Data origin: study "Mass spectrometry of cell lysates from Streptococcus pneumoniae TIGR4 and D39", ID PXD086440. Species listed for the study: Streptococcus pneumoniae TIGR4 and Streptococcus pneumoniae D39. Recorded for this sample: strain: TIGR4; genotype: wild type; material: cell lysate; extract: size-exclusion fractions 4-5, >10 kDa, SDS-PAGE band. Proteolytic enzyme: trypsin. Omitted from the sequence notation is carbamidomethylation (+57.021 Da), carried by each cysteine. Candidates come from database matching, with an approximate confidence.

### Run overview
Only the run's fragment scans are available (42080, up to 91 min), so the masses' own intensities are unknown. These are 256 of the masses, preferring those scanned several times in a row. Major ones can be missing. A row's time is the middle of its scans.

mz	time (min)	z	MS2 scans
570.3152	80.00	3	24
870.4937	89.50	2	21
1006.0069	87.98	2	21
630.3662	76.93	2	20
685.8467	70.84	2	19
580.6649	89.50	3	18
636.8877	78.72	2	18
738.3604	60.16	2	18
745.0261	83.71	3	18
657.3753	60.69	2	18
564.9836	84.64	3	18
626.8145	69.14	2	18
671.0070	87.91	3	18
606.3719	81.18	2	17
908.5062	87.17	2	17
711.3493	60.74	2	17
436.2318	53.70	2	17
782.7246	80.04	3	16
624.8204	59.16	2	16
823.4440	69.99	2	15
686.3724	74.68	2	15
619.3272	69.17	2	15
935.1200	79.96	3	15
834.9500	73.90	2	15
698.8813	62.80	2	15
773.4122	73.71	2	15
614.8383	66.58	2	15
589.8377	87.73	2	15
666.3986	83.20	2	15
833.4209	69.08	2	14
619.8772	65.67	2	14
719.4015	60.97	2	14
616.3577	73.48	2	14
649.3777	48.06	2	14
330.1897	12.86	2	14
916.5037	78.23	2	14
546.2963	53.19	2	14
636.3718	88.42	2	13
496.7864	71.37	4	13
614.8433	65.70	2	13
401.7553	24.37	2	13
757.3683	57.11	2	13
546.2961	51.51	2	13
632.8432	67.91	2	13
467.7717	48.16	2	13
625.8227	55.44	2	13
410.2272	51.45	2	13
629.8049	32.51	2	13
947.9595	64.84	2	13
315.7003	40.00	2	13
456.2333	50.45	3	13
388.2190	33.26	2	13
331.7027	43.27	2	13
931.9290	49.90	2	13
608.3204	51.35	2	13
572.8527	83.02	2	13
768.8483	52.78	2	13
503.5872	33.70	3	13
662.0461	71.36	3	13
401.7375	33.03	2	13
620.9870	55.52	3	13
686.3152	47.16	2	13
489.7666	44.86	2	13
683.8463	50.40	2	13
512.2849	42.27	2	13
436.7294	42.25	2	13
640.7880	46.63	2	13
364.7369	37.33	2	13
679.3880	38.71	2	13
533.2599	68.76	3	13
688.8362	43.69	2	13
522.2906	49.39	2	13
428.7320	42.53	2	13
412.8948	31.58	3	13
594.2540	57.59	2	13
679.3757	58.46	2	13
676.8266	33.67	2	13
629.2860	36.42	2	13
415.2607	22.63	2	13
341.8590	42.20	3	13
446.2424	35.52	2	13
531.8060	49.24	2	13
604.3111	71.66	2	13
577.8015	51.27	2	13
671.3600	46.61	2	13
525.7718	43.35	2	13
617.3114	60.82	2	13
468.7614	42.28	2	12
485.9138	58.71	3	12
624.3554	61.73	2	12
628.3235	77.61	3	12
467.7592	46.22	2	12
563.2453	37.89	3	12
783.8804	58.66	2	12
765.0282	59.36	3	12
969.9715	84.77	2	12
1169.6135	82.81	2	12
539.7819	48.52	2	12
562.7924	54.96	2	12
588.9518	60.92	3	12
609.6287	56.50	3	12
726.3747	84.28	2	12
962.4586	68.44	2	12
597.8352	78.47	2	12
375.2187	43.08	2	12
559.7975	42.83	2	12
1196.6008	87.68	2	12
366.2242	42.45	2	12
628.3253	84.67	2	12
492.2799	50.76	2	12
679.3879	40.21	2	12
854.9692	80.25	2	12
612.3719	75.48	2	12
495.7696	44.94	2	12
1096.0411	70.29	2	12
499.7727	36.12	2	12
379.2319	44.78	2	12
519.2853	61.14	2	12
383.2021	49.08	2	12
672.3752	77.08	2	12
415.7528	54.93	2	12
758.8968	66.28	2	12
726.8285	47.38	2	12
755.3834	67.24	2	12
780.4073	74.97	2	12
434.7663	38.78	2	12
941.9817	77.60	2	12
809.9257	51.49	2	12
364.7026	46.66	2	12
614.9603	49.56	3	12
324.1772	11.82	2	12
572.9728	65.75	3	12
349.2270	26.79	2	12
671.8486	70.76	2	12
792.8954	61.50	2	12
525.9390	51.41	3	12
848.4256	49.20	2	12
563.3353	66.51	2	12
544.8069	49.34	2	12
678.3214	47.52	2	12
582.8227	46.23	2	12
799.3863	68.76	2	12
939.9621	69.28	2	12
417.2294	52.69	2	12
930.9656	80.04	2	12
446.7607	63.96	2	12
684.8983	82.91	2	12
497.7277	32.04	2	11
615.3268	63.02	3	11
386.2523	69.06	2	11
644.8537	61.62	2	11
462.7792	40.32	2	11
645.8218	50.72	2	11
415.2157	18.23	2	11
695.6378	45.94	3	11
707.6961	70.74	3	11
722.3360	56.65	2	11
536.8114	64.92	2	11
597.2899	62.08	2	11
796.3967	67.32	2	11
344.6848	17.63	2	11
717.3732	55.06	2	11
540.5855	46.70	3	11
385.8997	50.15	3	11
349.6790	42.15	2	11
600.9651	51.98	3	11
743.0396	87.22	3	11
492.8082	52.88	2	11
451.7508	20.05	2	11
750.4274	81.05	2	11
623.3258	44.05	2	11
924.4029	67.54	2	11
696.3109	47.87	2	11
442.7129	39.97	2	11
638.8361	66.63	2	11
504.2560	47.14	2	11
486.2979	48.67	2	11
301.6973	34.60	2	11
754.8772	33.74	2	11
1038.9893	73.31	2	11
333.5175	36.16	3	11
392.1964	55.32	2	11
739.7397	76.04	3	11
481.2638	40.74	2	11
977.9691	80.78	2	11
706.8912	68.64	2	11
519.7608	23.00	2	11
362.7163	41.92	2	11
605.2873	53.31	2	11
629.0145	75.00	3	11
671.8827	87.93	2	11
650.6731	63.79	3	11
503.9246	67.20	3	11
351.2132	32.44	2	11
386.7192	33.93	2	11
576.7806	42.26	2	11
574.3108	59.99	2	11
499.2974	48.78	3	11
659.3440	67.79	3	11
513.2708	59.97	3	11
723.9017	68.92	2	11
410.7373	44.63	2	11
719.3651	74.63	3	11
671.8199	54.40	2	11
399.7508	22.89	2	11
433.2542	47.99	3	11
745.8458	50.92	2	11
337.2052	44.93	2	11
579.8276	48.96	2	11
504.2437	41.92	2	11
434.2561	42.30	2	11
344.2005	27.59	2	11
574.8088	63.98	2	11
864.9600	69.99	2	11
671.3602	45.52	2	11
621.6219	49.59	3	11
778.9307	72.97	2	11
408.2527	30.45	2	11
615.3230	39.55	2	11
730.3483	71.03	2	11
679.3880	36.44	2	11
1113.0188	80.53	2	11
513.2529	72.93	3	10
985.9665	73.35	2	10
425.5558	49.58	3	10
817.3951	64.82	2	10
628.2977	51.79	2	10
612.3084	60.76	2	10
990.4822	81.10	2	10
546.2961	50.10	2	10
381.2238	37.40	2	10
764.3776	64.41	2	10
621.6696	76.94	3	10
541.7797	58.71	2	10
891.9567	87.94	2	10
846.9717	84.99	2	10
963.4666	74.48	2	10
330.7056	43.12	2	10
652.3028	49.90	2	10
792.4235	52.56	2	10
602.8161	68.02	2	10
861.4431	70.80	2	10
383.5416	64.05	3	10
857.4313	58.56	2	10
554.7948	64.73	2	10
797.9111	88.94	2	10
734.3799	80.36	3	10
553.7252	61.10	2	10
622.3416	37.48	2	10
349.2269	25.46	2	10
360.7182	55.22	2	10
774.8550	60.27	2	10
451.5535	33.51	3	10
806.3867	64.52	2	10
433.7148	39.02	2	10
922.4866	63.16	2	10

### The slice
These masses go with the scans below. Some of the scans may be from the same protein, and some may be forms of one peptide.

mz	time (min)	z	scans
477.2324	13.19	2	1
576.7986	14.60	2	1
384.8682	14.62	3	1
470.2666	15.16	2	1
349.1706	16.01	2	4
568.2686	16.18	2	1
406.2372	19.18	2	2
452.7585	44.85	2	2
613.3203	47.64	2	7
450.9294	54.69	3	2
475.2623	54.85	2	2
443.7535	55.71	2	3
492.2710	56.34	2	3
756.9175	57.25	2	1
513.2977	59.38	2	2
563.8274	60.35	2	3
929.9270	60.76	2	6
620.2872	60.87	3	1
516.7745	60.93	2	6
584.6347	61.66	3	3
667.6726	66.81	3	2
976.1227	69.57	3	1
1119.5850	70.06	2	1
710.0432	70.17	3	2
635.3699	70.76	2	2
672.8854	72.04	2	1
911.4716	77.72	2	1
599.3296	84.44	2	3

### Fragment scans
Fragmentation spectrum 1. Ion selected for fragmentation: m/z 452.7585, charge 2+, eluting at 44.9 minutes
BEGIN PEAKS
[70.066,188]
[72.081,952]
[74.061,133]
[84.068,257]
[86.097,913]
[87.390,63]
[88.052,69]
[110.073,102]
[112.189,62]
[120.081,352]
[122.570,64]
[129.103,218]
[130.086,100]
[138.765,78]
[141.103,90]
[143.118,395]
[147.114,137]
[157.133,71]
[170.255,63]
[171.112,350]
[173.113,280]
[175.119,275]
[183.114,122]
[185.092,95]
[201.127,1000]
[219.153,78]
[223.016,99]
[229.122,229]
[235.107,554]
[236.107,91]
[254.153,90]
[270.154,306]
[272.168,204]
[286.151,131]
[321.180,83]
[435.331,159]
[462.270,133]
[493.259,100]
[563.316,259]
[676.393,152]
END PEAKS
Rank 1: DIITTVSR (high, 98%)
Peaks accounted for:
* 175.119 = y1
* 462.270 = y4
* 563.316 = y5
* 676.393 = y6
* 229.122 = b2
* 72.081 = immonium V
* 74.061 = immonium T
* 86.097 = immonium L/I

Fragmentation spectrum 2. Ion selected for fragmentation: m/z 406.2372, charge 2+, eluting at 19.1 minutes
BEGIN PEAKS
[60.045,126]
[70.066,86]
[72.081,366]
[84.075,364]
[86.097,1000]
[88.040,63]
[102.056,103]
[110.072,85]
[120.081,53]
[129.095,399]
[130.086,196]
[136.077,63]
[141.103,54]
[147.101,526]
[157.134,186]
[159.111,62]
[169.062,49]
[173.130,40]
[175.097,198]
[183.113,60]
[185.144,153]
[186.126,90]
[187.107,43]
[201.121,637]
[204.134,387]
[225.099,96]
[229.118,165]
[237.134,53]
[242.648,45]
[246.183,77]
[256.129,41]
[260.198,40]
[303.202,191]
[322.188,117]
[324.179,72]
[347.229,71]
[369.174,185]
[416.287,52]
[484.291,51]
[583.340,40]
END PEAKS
Rank 1: DLVHSIK (fairly high, 90%)
Peaks accounted for:
* 260.198 = y2
* 347.229 = y3
* 484.291 = y4
* 242.648 = y4^2
* 229.118 = b2
* 130.086 = y1-NH3
* 324.179 = b6-H2O^2
* 88.040 = a1
* 201.121 = a2
* 225.099 = int HS
* 237.134 = int VH
* 60.045 = immonium S
* 72.081 = immonium V
* 86.097 = immonium L/I
* 110.072 = immonium H

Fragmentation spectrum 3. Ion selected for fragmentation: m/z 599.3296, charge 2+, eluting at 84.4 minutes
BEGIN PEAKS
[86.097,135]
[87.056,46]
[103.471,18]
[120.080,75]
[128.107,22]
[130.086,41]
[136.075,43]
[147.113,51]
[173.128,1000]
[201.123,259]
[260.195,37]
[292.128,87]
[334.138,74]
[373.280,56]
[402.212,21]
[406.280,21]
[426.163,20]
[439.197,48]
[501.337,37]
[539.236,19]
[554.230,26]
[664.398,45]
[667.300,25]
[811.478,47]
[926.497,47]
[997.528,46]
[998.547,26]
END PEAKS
Rank 1: SLADFYQLLK (high, 99%)
Peaks accounted for:
* 147.113 = y1
* 260.195 = y2
* 373.280 = y3
* 501.337 = y4
* 664.398 = y5
* 811.478 = y6
* 926.497 = y7
* 997.528 = y8
* 201.123 = b2
* 130.086 = y1-NH3
* 173.128 = a2
* 292.128 = int YQ
* 334.138 = int ADF
* 426.163 = int DFY
* 439.197 = int FYQ
* 86.097 = immonium L/I
* 120.080 = immonium F
* 136.075 = immonium Y

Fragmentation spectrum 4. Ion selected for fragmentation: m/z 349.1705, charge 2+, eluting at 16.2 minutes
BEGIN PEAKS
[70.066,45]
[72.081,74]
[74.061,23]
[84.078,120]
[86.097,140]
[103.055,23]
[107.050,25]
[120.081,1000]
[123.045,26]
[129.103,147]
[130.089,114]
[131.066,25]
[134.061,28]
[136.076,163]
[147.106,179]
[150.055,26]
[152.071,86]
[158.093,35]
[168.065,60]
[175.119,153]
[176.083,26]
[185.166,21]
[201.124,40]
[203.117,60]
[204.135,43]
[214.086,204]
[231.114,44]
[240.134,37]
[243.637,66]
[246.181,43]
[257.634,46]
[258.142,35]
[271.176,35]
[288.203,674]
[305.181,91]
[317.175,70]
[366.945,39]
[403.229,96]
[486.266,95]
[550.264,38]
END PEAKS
Rank 1: unassigned

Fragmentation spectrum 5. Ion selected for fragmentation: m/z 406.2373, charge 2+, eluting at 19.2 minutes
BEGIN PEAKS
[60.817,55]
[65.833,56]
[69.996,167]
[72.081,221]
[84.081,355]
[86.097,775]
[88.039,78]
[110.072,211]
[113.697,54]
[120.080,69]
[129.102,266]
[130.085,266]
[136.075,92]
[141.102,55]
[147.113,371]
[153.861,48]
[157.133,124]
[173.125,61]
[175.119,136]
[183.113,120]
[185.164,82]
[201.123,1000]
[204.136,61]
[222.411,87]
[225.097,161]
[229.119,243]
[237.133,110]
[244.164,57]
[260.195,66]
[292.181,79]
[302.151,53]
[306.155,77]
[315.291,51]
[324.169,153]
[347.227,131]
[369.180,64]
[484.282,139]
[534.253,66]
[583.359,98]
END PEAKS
Same precursor as scan 2 and at about the same time. Shared peaks include scan 2's b2, y2, y3 and y4.
Rank 1: DLVHSIK (high, 98%)
Peaks accounted for:
* 147.113 = y1
* 260.195 = y2
* 347.227 = y3
* 484.282 = y4
* 583.359 = y5
* 292.181 = y5^2
* 229.119 = b2
* 129.102 = y1-H2O
* 130.085 = y1-NH3
* 88.039 = a1
* 201.123 = a2
* 225.097 = int HS
* 237.133 = int VH
* 72.081 = immonium V
* 84.081 = immonium K-NH3
* 86.097 = immonium L/I
* 110.072 = immonium H

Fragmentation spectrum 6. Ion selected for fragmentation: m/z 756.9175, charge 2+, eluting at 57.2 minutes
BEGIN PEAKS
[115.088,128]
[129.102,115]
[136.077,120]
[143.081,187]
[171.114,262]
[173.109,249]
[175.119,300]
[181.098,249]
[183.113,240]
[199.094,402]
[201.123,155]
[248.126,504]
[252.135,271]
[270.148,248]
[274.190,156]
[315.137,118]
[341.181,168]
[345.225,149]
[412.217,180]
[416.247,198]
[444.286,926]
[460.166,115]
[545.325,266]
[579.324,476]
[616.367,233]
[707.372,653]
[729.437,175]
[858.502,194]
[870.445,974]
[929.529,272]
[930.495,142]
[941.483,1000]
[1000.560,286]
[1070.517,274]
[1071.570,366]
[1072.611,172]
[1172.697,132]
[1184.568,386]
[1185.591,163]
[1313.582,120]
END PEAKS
Rank 1: AATPTAAAELATPVTK (high, 98%)
Peaks accounted for:
* 444.286 = y4
* 545.325 = y5
* 616.367 = y6
* 729.437 = y7
* 858.502 = y8
* 929.529 = y9
* 1000.560 = y10
* 143.081 = b2
* 341.181 = b4
* 129.102 = y1-H2O
* 115.088 = a2
* 412.217 = int PTAAA
Likely interfering peptide: ISENEAYQYAAVR/2 at m/z 757.37, with y1 175.119, b2 201.123, y2 274.190, y3 345.225, y5 579.324, y7 870.445, y8 941.483, y10 1184.568

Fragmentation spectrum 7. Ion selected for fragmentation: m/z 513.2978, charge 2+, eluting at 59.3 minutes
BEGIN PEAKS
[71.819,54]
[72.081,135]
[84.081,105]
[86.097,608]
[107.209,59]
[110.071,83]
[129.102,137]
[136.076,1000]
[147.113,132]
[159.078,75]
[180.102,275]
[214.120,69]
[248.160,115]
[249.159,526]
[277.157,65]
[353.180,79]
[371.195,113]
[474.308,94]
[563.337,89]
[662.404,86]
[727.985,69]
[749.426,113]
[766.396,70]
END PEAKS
Rank 1: YLSVTTLTK (high, 99%)
Peaks accounted for:
* 147.113 = y1
* 248.160 = y2
* 563.337 = y5
* 662.404 = y6
* 749.426 = y7
* 277.157 = b2
* 129.102 = y1-H2O
* 249.159 = a2
* 72.081 = immonium V
* 84.081 = immonium K-NH3
* 86.097 = immonium L/I
* 136.076 = immonium Y

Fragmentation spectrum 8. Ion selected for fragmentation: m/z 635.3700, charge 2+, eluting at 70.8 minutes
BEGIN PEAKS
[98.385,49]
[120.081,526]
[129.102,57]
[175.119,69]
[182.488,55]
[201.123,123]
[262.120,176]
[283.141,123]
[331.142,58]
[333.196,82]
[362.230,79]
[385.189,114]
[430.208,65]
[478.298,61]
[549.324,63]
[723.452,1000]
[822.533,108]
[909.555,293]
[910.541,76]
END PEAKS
Rank 1: GGFVSVPPVIAAR (fairly high, 90%)
Peaks accounted for:
* 175.119 = y1
* 723.452 = y7
* 362.230 = y7^2
* 909.555 = y9
* 262.120 = b3
* 430.208 = b5-H2O
* 120.081 = immonium F

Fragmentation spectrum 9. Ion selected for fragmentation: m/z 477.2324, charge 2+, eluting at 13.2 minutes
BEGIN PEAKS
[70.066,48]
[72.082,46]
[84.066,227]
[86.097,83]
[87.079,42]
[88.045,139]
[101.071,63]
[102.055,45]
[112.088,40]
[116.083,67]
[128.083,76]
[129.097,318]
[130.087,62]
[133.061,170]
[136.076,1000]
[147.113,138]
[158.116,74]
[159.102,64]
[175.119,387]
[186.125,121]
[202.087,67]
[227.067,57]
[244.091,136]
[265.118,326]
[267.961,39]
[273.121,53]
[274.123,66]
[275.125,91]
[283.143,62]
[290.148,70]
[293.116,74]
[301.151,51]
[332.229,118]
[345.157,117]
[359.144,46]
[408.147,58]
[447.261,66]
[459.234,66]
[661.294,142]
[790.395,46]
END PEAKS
Rank 1: YEDVDGKK (high, 99%)
Peaks accounted for:
* 147.113 = y1
* 332.229 = y3
* 447.261 = y4
* 790.395 = y7
* 293.116 = b2
* 408.147 = b3
* 130.087 = y1-NH3
* 265.118 = a2
* 301.151 = int DGK
* 72.082 = immonium V
* 102.055 = immonium E
* 136.076 = immonium Y

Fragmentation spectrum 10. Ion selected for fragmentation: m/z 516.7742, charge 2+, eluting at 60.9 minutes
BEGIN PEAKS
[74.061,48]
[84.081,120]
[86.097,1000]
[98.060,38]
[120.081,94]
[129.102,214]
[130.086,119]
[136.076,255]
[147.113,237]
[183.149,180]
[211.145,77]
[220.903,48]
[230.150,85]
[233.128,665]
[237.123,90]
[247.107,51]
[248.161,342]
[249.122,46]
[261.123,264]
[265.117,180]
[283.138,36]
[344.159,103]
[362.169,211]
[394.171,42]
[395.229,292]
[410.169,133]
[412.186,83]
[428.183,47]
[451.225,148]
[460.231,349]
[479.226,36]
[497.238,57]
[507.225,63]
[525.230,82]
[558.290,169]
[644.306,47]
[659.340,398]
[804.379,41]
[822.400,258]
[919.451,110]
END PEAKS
Rank 1: IPYTYFTK (high, 99%)
Peaks accounted for:
* 147.113 = y1
* 248.161 = y2
* 395.229 = y3
* 558.290 = y4
* 659.340 = y5
* 822.400 = y6
* 919.451 = y7
* 460.231 = y7^2
* 211.145 = b2
* 129.102 = y1-H2O
* 130.086 = y1-NH3
* 230.150 = y2-H2O
* 451.225 = y7-H2O^2
* 183.149 = a2
* 233.128 = int PY-CO
* 237.123 = int YT-CO
* 247.107 = int YT-H2O
* 249.122 = int FT
* 261.123 = int PY
* 265.117 = int YT
* 344.159 = int PYT-H2O
* 362.169 = int PYT
* 410.169 = int YTY-H2O
* 412.186 = int TYF
* 428.183 = int YTY
* 525.230 = int PYTY
* 74.061 = immonium T
* 84.081 = immonium K-NH3
* 86.097 = immonium L/I
* 120.081 = immonium F
* 136.076 = immonium Y

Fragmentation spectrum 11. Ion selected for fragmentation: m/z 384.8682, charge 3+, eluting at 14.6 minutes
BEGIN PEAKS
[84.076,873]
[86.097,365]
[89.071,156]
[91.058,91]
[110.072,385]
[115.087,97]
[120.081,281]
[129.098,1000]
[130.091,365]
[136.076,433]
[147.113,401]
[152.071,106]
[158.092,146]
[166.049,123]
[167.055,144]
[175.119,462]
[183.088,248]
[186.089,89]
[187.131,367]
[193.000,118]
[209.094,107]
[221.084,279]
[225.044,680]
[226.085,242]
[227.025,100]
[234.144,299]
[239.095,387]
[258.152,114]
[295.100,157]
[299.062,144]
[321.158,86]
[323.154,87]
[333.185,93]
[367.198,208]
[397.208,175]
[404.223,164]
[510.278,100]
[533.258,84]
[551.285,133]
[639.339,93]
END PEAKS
Rank 1: AQADKELYSK (fairly high, 90%)
Peaks accounted for:
* 147.113 = y1
* 234.144 = y2
* 397.208 = y3
* 639.339 = y5
* 86.097 = immonium L/I
* 136.076 = immonium Y

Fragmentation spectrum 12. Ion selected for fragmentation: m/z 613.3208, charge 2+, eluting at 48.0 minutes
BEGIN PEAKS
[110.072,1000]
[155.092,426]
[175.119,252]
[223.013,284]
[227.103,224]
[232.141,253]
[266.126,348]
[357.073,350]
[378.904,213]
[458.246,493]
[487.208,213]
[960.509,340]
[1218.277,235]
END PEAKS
Rank 1: HQLFLEPEGR (fairly high, 90%)
Peaks accounted for:
* 175.119 = y1
* 232.141 = y2
* 960.509 = y8
* 266.126 = b2
* 227.103 = int EP
* 110.072 = immonium H

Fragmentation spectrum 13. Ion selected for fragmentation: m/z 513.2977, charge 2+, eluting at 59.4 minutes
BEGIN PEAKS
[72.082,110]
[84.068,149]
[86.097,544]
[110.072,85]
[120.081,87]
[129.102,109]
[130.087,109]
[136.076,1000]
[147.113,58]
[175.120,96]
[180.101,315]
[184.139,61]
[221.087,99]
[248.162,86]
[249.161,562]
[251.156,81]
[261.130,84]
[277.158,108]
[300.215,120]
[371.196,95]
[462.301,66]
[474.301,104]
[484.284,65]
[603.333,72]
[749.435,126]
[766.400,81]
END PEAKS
Same precursor as scan 7 and at about the same time. Shared peaks include that scan's b2, y1, y2 and y7.
Rank 1: YLSVTTLTK (high, 98%)
Peaks accounted for:
* 147.113 = y1
* 248.162 = y2
* 462.301 = y4
* 749.435 = y7
* 277.158 = b2
* 129.102 = y1-H2O
* 130.087 = y1-NH3
* 249.161 = a2
* 72.082 = immonium V
* 86.097 = immonium L/I
* 136.076 = immonium Y

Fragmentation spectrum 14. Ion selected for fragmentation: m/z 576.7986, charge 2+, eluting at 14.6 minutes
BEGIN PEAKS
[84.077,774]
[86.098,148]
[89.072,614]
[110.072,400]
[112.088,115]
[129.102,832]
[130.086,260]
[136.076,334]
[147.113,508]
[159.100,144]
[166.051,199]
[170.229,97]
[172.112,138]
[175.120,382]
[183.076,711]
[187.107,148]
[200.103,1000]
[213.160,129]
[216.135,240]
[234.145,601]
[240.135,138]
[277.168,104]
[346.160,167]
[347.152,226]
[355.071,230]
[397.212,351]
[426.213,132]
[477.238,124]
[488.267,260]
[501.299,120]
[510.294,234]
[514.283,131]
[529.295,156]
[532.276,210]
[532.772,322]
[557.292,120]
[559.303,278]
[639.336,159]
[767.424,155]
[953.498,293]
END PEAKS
Same neutral mass as scan 11, in a different charge state and at about the same time. Recurring here: that scan's y1, y2, y3 and y5.
Rank 1: AQADKELYSK (high, 99%)
Peaks accounted for:
* 147.113 = y1
* 234.145 = y2
* 397.212 = y3
* 510.294 = y4
* 639.336 = y5
* 767.424 = y6
* 953.498 = y8
* 200.103 = b2
* 129.102 = y1-H2O
* 130.086 = y1-NH3
* 216.135 = y2-H2O
* 532.276 = y9-H2O^2
* 532.772 = y9-NH3^2
* 183.076 = b2-NH3
* 86.098 = immonium L/I
* 136.076 = immonium Y

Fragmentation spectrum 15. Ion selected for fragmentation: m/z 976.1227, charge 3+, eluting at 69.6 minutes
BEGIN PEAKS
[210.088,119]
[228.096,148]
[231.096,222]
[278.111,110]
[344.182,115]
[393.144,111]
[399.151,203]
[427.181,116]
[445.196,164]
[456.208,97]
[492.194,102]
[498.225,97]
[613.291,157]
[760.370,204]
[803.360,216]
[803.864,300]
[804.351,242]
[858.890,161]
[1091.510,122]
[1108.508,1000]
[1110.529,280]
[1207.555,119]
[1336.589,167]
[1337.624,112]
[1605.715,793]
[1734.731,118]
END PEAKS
Rank 1: ASSINYDVTEIQPGDEVPNHFSYTSR (low, 60%); else none of these (low, 40%)
Peaks accounted for:
* 613.291 = y5
* 1108.508 = y9
* 1605.715 = y14
* 803.360 = y14^2
* 858.890 = y15-NH3^2
* 228.096 = b3-H2O
* 456.208 = b5-NH3
* 231.096 = int TE
* 278.111 = int NY
* 344.182 = int TEI
* 399.151 = int PGDE
* 803.864 = y14^2+i

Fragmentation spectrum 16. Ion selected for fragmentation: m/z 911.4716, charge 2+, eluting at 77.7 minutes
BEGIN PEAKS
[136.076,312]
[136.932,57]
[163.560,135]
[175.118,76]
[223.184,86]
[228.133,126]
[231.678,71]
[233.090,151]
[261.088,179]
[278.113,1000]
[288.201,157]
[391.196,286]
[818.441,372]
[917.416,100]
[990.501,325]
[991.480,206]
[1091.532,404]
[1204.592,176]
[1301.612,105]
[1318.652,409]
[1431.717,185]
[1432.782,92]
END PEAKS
Rank 1: YNIINLTGDSSLNELR (high, 99%)
Peaks accounted for:
* 175.118 = y1
* 288.201 = y2
* 818.441 = y7
* 1318.652 = y12
* 278.113 = b2
* 391.196 = b3
* 1091.532 = b10
* 1301.612 = y12-NH3
* 261.088 = b2-NH3
* 228.133 = int NI
* 136.076 = immonium Y

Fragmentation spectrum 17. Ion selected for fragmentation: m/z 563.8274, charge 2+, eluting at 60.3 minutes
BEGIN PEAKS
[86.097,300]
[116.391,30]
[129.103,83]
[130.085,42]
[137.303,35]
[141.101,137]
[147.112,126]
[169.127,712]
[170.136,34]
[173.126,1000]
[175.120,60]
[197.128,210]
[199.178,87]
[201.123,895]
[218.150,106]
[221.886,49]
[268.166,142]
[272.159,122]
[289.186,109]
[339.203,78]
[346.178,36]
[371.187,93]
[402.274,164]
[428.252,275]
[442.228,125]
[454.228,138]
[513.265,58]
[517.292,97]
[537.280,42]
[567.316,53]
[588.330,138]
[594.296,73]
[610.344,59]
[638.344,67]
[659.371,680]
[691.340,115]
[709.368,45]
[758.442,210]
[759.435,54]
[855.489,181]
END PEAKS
Rank 1: SLAPVAADLAAK (high, 99%)
Peaks accounted for:
* 147.112 = y1
* 218.150 = y2
* 289.186 = y3
* 402.274 = y4
* 517.292 = y5
* 588.330 = y6
* 659.371 = y7
* 758.442 = y8
* 855.489 = y9
* 428.252 = y9^2
* 201.123 = b2
* 272.159 = b3
* 610.344 = b7
* 129.103 = y1-H2O
* 130.085 = y1-NH3
* 173.126 = a2
* 197.128 = int PV
* 268.166 = int APV
* 339.203 = int APVA
* 454.228 = int PVAAD
* 86.097 = immonium L/I

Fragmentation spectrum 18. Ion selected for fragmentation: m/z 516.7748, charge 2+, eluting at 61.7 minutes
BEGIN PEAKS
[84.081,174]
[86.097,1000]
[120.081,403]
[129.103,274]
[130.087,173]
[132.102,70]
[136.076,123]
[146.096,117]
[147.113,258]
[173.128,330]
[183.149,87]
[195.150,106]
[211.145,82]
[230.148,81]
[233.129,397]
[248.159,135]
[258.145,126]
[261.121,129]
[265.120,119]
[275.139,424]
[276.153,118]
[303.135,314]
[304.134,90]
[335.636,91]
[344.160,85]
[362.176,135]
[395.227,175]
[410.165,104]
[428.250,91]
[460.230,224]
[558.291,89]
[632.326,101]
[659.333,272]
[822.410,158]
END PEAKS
Same precursor as scan 10. Recurring here: scan 10's b2, y1, y2, y3, y4, y5, y6 and y7^2.
Rank 1: IPYTYFTK (high, 99%)
Peaks accounted for:
* 147.113 = y1
* 248.159 = y2
* 395.227 = y3
* 558.291 = y4
* 659.333 = y5
* 822.410 = y6
* 460.230 = y7^2
* 211.145 = b2
* 129.103 = y1-H2O
* 130.087 = y1-NH3
* 230.148 = y2-H2O
* 183.149 = a2
* 233.129 = int PY-CO
* 261.121 = int PY
* 265.120 = int YT
* 84.081 = immonium K-NH3
* 86.097 = immonium L/I
* 120.081 = immonium F
* 136.076 = immonium Y

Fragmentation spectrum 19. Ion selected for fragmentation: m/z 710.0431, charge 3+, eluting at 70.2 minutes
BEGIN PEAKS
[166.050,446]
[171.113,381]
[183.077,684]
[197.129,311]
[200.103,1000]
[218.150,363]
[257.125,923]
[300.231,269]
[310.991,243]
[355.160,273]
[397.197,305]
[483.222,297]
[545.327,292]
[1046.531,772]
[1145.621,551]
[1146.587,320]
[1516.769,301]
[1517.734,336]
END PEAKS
Rank 1: AQGIEIGNSLVEEDKLDVAK (fairly high, 90%)
Peaks accounted for:
* 218.150 = y2
* 545.327 = y5
* 1046.531 = y9
* 1145.621 = y10
* 1516.769 = y14
* 200.103 = b2
* 257.125 = b3
* 183.077 = b2-NH3
* 171.113 = int GI

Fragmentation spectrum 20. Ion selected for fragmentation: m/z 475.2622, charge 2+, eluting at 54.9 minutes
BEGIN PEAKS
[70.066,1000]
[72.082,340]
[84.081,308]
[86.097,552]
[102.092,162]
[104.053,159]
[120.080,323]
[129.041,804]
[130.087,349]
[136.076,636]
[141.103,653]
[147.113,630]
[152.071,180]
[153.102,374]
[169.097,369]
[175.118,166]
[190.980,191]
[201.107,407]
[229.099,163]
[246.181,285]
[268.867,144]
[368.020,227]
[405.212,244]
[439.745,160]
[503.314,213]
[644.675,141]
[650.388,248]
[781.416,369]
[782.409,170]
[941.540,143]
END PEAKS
Rank 1: APMFTGVVK (high, 99%)
Peaks accounted for:
* 147.113 = y1
* 246.181 = y2
* 503.314 = y5
* 650.388 = y6
* 781.416 = y7
* 439.745 = y8^2
* 169.097 = b2
* 130.087 = y1-NH3
* 141.103 = a2
* 201.107 = int PM-CO
* 229.099 = int PM
* 405.212 = int FTGV
* 70.066 = immonium P
* 72.082 = immonium V
* 84.081 = immonium K-NH3
* 104.053 = immonium M
* 120.080 = immonium F

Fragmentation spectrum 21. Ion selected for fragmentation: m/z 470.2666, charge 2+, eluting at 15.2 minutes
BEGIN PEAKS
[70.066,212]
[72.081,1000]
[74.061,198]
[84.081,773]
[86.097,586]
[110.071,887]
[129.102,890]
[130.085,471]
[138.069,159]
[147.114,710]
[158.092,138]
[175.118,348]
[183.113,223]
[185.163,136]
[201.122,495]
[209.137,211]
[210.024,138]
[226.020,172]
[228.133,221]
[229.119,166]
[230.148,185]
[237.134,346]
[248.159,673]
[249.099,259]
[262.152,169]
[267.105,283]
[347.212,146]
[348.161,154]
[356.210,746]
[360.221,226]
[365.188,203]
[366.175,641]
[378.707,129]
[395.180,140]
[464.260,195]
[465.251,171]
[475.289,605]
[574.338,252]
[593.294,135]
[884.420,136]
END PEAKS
Rank 1: VEHVGAVTK (high, 99%)
Peaks accounted for:
* 147.114 = y1
* 248.159 = y2
* 475.289 = y5
* 356.210 = y7^2
* 229.119 = b2
* 366.175 = b3
* 465.251 = b4
* 593.294 = b6
* 129.102 = y1-H2O
* 130.085 = y1-NH3
* 230.148 = y2-H2O
* 347.212 = y7-H2O^2
* 348.161 = b3-H2O
* 201.122 = a2
* 228.133 = int VGA
* 237.134 = int HV
* 72.081 = immonium V
* 74.061 = immonium T
* 84.081 = immonium K-NH3
* 110.071 = immonium H

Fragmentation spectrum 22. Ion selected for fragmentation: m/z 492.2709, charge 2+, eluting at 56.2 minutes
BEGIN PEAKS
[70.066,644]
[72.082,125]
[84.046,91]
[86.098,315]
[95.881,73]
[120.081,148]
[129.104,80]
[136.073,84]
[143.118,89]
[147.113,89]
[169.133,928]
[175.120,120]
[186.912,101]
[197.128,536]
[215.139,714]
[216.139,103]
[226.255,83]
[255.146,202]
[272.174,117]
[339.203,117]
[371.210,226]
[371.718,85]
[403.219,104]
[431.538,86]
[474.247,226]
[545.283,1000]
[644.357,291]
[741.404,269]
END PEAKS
Rank 1: EIPVAAMPR (high, 99%)
Peaks accounted for:
* 175.120 = y1
* 272.174 = y2
* 403.219 = y3
* 474.247 = y4
* 545.283 = y5
* 644.357 = y6
* 741.404 = y7
* 371.210 = y7^2
* 255.146 = y2-NH3
* 215.139 = a2
* 169.133 = int PV-CO
* 197.128 = int PV
* 339.203 = int PVAA
* 70.066 = immonium P
* 72.082 = immonium V
* 84.046 = immonium E-H2O
* 86.098 = immonium L/I

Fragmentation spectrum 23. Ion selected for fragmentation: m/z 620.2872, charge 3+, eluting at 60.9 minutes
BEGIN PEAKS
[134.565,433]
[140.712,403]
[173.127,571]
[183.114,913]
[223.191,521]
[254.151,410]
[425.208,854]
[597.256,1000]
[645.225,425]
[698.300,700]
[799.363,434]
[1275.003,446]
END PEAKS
Rank 1: VTAPSVNFDETTGDYSR (fairly high, 90%)
Peaks accounted for:
* 425.208 = y3
* 597.256 = y5
* 698.300 = y6
* 799.363 = y7
* 183.114 = b2-H2O
* 254.151 = b3-H2O
* 173.127 = a2

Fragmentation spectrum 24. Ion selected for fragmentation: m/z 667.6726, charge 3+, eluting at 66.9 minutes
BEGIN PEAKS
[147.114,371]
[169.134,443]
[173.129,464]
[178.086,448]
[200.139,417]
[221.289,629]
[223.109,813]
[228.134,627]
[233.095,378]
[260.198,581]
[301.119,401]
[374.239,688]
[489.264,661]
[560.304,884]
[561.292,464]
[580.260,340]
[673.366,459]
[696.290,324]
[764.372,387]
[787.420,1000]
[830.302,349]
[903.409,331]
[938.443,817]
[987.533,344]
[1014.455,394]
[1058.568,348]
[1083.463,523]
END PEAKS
Rank 1: YSSGPNHSLASINLADNLK (fairly high, 90%)
Peaks accounted for:
* 147.114 = y1
* 260.198 = y2
* 374.239 = y3
* 489.264 = y4
* 560.304 = y5
* 787.420 = y7
* 987.533 = y9
* 1058.568 = y10
* 1014.455 = b10
* 233.095 = b2-H2O
* 223.109 = a2
* 200.139 = int IN-CO
* 228.134 = int IN

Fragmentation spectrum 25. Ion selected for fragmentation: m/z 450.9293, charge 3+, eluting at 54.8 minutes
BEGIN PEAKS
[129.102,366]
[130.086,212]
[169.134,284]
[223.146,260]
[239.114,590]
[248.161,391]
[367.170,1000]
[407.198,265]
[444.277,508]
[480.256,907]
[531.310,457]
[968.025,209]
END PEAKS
Rank 1: THQLVQLSPVTK (high, 99%)
Peaks accounted for:
* 248.161 = y2
* 444.277 = y4
* 531.310 = y5
* 239.114 = b2
* 367.170 = b3
* 480.256 = b4
* 129.102 = y1-H2O
* 130.086 = y1-NH3

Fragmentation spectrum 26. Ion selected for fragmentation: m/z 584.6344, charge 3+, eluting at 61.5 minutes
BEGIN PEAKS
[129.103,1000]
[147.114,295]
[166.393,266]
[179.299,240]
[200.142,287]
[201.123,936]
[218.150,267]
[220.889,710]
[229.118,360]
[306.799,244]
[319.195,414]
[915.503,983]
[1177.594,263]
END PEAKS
Rank 1: VEEM(ox)GFKPLTDAVTAK (fairly high, 90%)
Peaks accounted for:
* 147.114 = y1
* 218.150 = y2
* 319.195 = y3
* 915.503 = y9
* 229.118 = b2
* 129.103 = y1-H2O
* 201.123 = a2

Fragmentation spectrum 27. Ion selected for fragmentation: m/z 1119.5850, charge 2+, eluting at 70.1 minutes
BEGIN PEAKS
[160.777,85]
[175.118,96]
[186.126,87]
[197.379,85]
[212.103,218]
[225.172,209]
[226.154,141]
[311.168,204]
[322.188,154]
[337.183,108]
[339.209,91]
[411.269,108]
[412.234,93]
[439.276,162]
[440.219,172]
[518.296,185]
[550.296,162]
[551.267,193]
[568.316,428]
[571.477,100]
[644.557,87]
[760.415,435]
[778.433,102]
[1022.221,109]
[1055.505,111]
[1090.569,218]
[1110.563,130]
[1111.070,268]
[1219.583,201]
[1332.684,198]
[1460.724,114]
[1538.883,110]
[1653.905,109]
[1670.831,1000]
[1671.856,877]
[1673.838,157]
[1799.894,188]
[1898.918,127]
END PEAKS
Rank 1: KPNVEPLQLENTDIELTER (high, 99%)
Peaks accounted for:
* 175.118 = y1
* 518.296 = y4
* 760.415 = y6
* 1219.583 = y10
* 1332.684 = y11
* 1460.724 = y12
* 1670.831 = y14
* 1799.894 = y15
* 226.154 = b2
* 568.316 = b5
* 778.433 = b7
* 322.188 = b3-H2O
* 550.296 = b5-H2O
* 1110.563 = prec-H2O^2
* 1111.070 = prec-NH3^2
* 212.103 = int PN
* 311.168 = int PNV

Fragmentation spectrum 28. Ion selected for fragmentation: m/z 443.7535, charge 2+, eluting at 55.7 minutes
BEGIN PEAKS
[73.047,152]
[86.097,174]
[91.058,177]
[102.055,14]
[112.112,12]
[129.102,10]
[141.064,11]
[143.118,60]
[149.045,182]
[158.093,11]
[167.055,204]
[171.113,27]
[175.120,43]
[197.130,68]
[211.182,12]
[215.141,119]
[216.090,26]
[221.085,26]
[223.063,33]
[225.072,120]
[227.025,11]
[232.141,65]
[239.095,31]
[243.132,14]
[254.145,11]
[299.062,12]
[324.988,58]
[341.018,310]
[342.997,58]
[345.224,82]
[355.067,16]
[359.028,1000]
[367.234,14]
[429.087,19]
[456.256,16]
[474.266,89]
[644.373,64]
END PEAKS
Rank 1: ELGLEIGR (high, 99%)
Peaks accounted for:
* 175.120 = y1
* 232.141 = y2
* 345.224 = y3
* 474.266 = y4
* 644.373 = y6
* 243.132 = b2
* 158.093 = y1-NH3
* 456.256 = y4-H2O
* 102.055 = a1
* 215.141 = a2
* 86.097 = immonium L/I

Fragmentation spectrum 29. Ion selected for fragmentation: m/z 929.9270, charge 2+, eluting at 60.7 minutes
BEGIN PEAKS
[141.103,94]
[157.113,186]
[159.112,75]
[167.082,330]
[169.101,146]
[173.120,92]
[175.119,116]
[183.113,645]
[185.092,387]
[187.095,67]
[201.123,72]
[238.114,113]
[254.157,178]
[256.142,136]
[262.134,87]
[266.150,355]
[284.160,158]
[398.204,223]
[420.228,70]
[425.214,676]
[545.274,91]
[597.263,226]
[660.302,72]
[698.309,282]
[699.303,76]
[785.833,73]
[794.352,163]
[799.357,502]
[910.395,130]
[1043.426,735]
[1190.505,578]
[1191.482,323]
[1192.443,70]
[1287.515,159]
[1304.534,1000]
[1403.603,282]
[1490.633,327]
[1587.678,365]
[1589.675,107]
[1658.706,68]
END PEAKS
Same neutral mass as scan 23, in a different charge state and at about the same time. The peaks in common include that scan's y3, y5, y6 and y7.
Rank 1: VTAPSVNFDETTGDYSR (high, 99%)
Peaks accounted for:
* 175.119 = y1
* 425.214 = y3
* 597.263 = y5
* 698.309 = y6
* 799.357 = y7
* 1043.426 = y9
* 1190.505 = y10
* 1304.534 = y11
* 1403.603 = y12
* 1490.633 = y13
* 1587.678 = y14
* 794.352 = y14^2
* 1658.706 = y15
* 201.123 = b2
* 910.395 = y8-H2O
* 1287.515 = y11-NH3
* 785.833 = y14-NH3^2
* 183.113 = b2-H2O
* 167.082 = int PS-H2O
* 185.092 = int PS
* 266.150 = int PSV-H2O
* 284.160 = int PSV
* 398.204 = int PSVN
* 545.274 = int PSVNF
* 660.302 = int PSVNFD

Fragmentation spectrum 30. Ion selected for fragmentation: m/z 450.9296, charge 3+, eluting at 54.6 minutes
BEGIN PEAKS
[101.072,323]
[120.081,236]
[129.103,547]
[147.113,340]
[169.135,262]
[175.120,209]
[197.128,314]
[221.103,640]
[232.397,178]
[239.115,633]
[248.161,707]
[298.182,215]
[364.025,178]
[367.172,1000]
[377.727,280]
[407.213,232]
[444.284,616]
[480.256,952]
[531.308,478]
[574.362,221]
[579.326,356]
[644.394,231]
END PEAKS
Same precursor as scan 25 and at about the same time. Shared peaks include that scan's b2, b3, b4, y2, y4 and y5.
Rank 1: THQLVQLSPVTK (high, 99%)
Peaks accounted for:
* 147.113 = y1
* 248.161 = y2
* 444.284 = y4
* 531.308 = y5
* 644.394 = y6
* 239.115 = b2
* 367.172 = b3
* 480.256 = b4
* 579.326 = b5
* 129.103 = y1-H2O
* 377.727 = y7-H2O^2
* 221.103 = b2-H2O
* 169.135 = int PV-CO
* 197.128 = int PV
* 101.072 = immonium Q

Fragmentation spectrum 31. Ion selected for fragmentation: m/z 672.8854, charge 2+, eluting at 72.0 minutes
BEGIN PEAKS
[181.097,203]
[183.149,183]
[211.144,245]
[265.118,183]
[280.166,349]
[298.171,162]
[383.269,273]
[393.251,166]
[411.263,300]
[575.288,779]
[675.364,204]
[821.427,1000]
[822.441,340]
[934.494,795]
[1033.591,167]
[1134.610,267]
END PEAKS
Rank 1: LPTVLFVGGSAGAR (fairly high, 90%)
Peaks accounted for:
* 575.288 = y7
* 821.427 = y9
* 934.494 = y10
* 1033.591 = y11
* 1134.610 = y12
* 211.144 = b2
* 411.263 = b4
* 393.251 = b4-H2O
* 183.149 = a2

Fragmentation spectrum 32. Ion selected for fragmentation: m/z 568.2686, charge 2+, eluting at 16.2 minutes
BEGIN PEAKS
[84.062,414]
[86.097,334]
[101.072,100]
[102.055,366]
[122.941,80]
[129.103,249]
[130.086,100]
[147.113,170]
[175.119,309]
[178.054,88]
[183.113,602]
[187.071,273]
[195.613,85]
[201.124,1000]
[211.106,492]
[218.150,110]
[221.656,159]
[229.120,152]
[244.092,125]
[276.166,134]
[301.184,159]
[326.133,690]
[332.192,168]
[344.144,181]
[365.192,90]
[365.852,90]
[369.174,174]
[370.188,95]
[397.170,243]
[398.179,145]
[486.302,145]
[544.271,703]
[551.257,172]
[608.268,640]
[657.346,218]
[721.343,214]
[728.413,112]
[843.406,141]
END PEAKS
Rank 1: EVDALGGEM(ox)AK (medium, 80%); else EVDALGGEMSK (very low, 20%)
Another sequence also explains some of the peaks.
Peaks accounted for, assuming the first:
* 147.113 = y1
* 218.150 = y2
* 365.192 = y3
* 551.257 = y5
* 608.268 = y6
* 721.343 = y7
* 229.120 = b2
* 344.144 = b3
* 129.103 = y1-H2O
* 130.086 = y1-NH3
* 544.271 = y6-CH4SO
* 211.106 = b2-H2O
* 326.133 = b3-H2O
* 397.170 = b4-H2O
* 102.055 = a1
* 201.124 = a2
* 187.071 = int DA
* 244.092 = int GGE
* 86.097 = immonium L/I

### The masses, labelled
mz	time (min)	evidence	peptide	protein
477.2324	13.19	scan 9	YEDVDGKK	pgk
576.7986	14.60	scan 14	AQADKELYSK	mnmG
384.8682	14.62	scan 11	AQADKELYSK	mnmG
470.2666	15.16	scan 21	VEHVGAVTK	murG
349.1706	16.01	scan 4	unlabelled	-
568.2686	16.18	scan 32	EVDALGGEM(ox)AK (uncertain)	mnmG, if the peptide is right
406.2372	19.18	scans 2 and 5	DLVHSIK	mnmG
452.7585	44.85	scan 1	DIITTVSR	xseA
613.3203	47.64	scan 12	HQLFLEPEGR	mnmG
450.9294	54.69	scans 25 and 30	THQLVQLSPVTK	xseA
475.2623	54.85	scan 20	APMFTGVVK	mnmG
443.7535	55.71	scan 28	ELGLEIGR	mnmG
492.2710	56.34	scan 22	EIPVAAMPR	Oxidoreductase, pyridine nucleotide-disulfide, class I (A0A0H2UQW7)
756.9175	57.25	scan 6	AATPTAAAELATPVTK	xseA
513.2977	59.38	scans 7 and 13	YLSVTTLTK	xseA
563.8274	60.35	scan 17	SLAPVAADLAAK	pgk
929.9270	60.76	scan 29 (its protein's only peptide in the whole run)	VTAPSVNFDETTGDYSR	rpmF (rests on one peptide)
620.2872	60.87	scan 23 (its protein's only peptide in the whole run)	VTAPSVNFDETTGDYSR	rpmF (rests on one peptide)
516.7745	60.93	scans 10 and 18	IPYTYFTK	Oxidoreductase, pyridine nucleotide-disulfide, class I (A0A0H2UQW7)
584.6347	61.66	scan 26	VEEM(ox)GFKPLTDAVTAK	mnmG
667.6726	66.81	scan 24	YSSGPNHSLASINLADNLK	mnmG
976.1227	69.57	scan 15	ASSINYDVTEIQPGDEVPNHFSYTSR (uncertain)	mnmG, if the peptide is right
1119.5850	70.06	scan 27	KPNVEPLQLENTDIELTER	Oxidoreductase, pyridine nucleotide-disulfide, class I (A0A0H2UQW7)
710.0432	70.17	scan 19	AQGIEIGNSLVEEDKLDVAK	pgk
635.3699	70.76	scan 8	GGFVSVPPVIAAR	murG
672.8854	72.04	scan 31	LPTVLFVGGSAGAR	murG
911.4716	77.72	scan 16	YNIINLTGDSSLNELR	murG
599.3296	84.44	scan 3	SLADFYQLLK	murG

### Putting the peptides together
- Scans 1, 6, 7, 13, 25 and 30: 4 peptides of Exodeoxyribonuclease 7 large subunit (xseA, Q97QJ8). These scans cover residues 4-12, 151-158, 249-264 and 342-353 of its 446 residues.
- Scans 2, 5, 11, 12, 14, 20, 24, 26 and 28: 7 peptides of tRNA uridine 5-carboxymethylaminomethyl modification enzyme MnmG (mnmG, Q04MU9). These scans cover residues 99-108, 172-198, 265-273, 296-305, 326-332 and 498-513 of its 637 residues. Scans 15 and 32 may belong here too.
- Scans 3, 8, 16, 21 and 31: 5 peptides of UDP-N-acetylglucosamine--N-acetylmuramyl-(pentapeptide) pyrophosphoryl-undecaprenol N-acetylglucosamine transferase (murG, P0CB60). These scans cover residues 101-113, 155-163, 186-199, 216-231 and 339-348 of its 352 residues.
- Scans 9, 17 and 19: 3 peptides of Phosphoglycerate kinase (pgk, Q97S89). These scans cover residues 73-84, 120-127 and 235-254 of its 398 residues.
- Scans 10, 18, 22 and 27: 3 peptides of Oxidoreductase, pyridine nucleotide-disulfide, class I (SP_1588, A0A0H2UQW7). These scans cover residues 252-270, 358-366 and 413-420 of its 438 residues.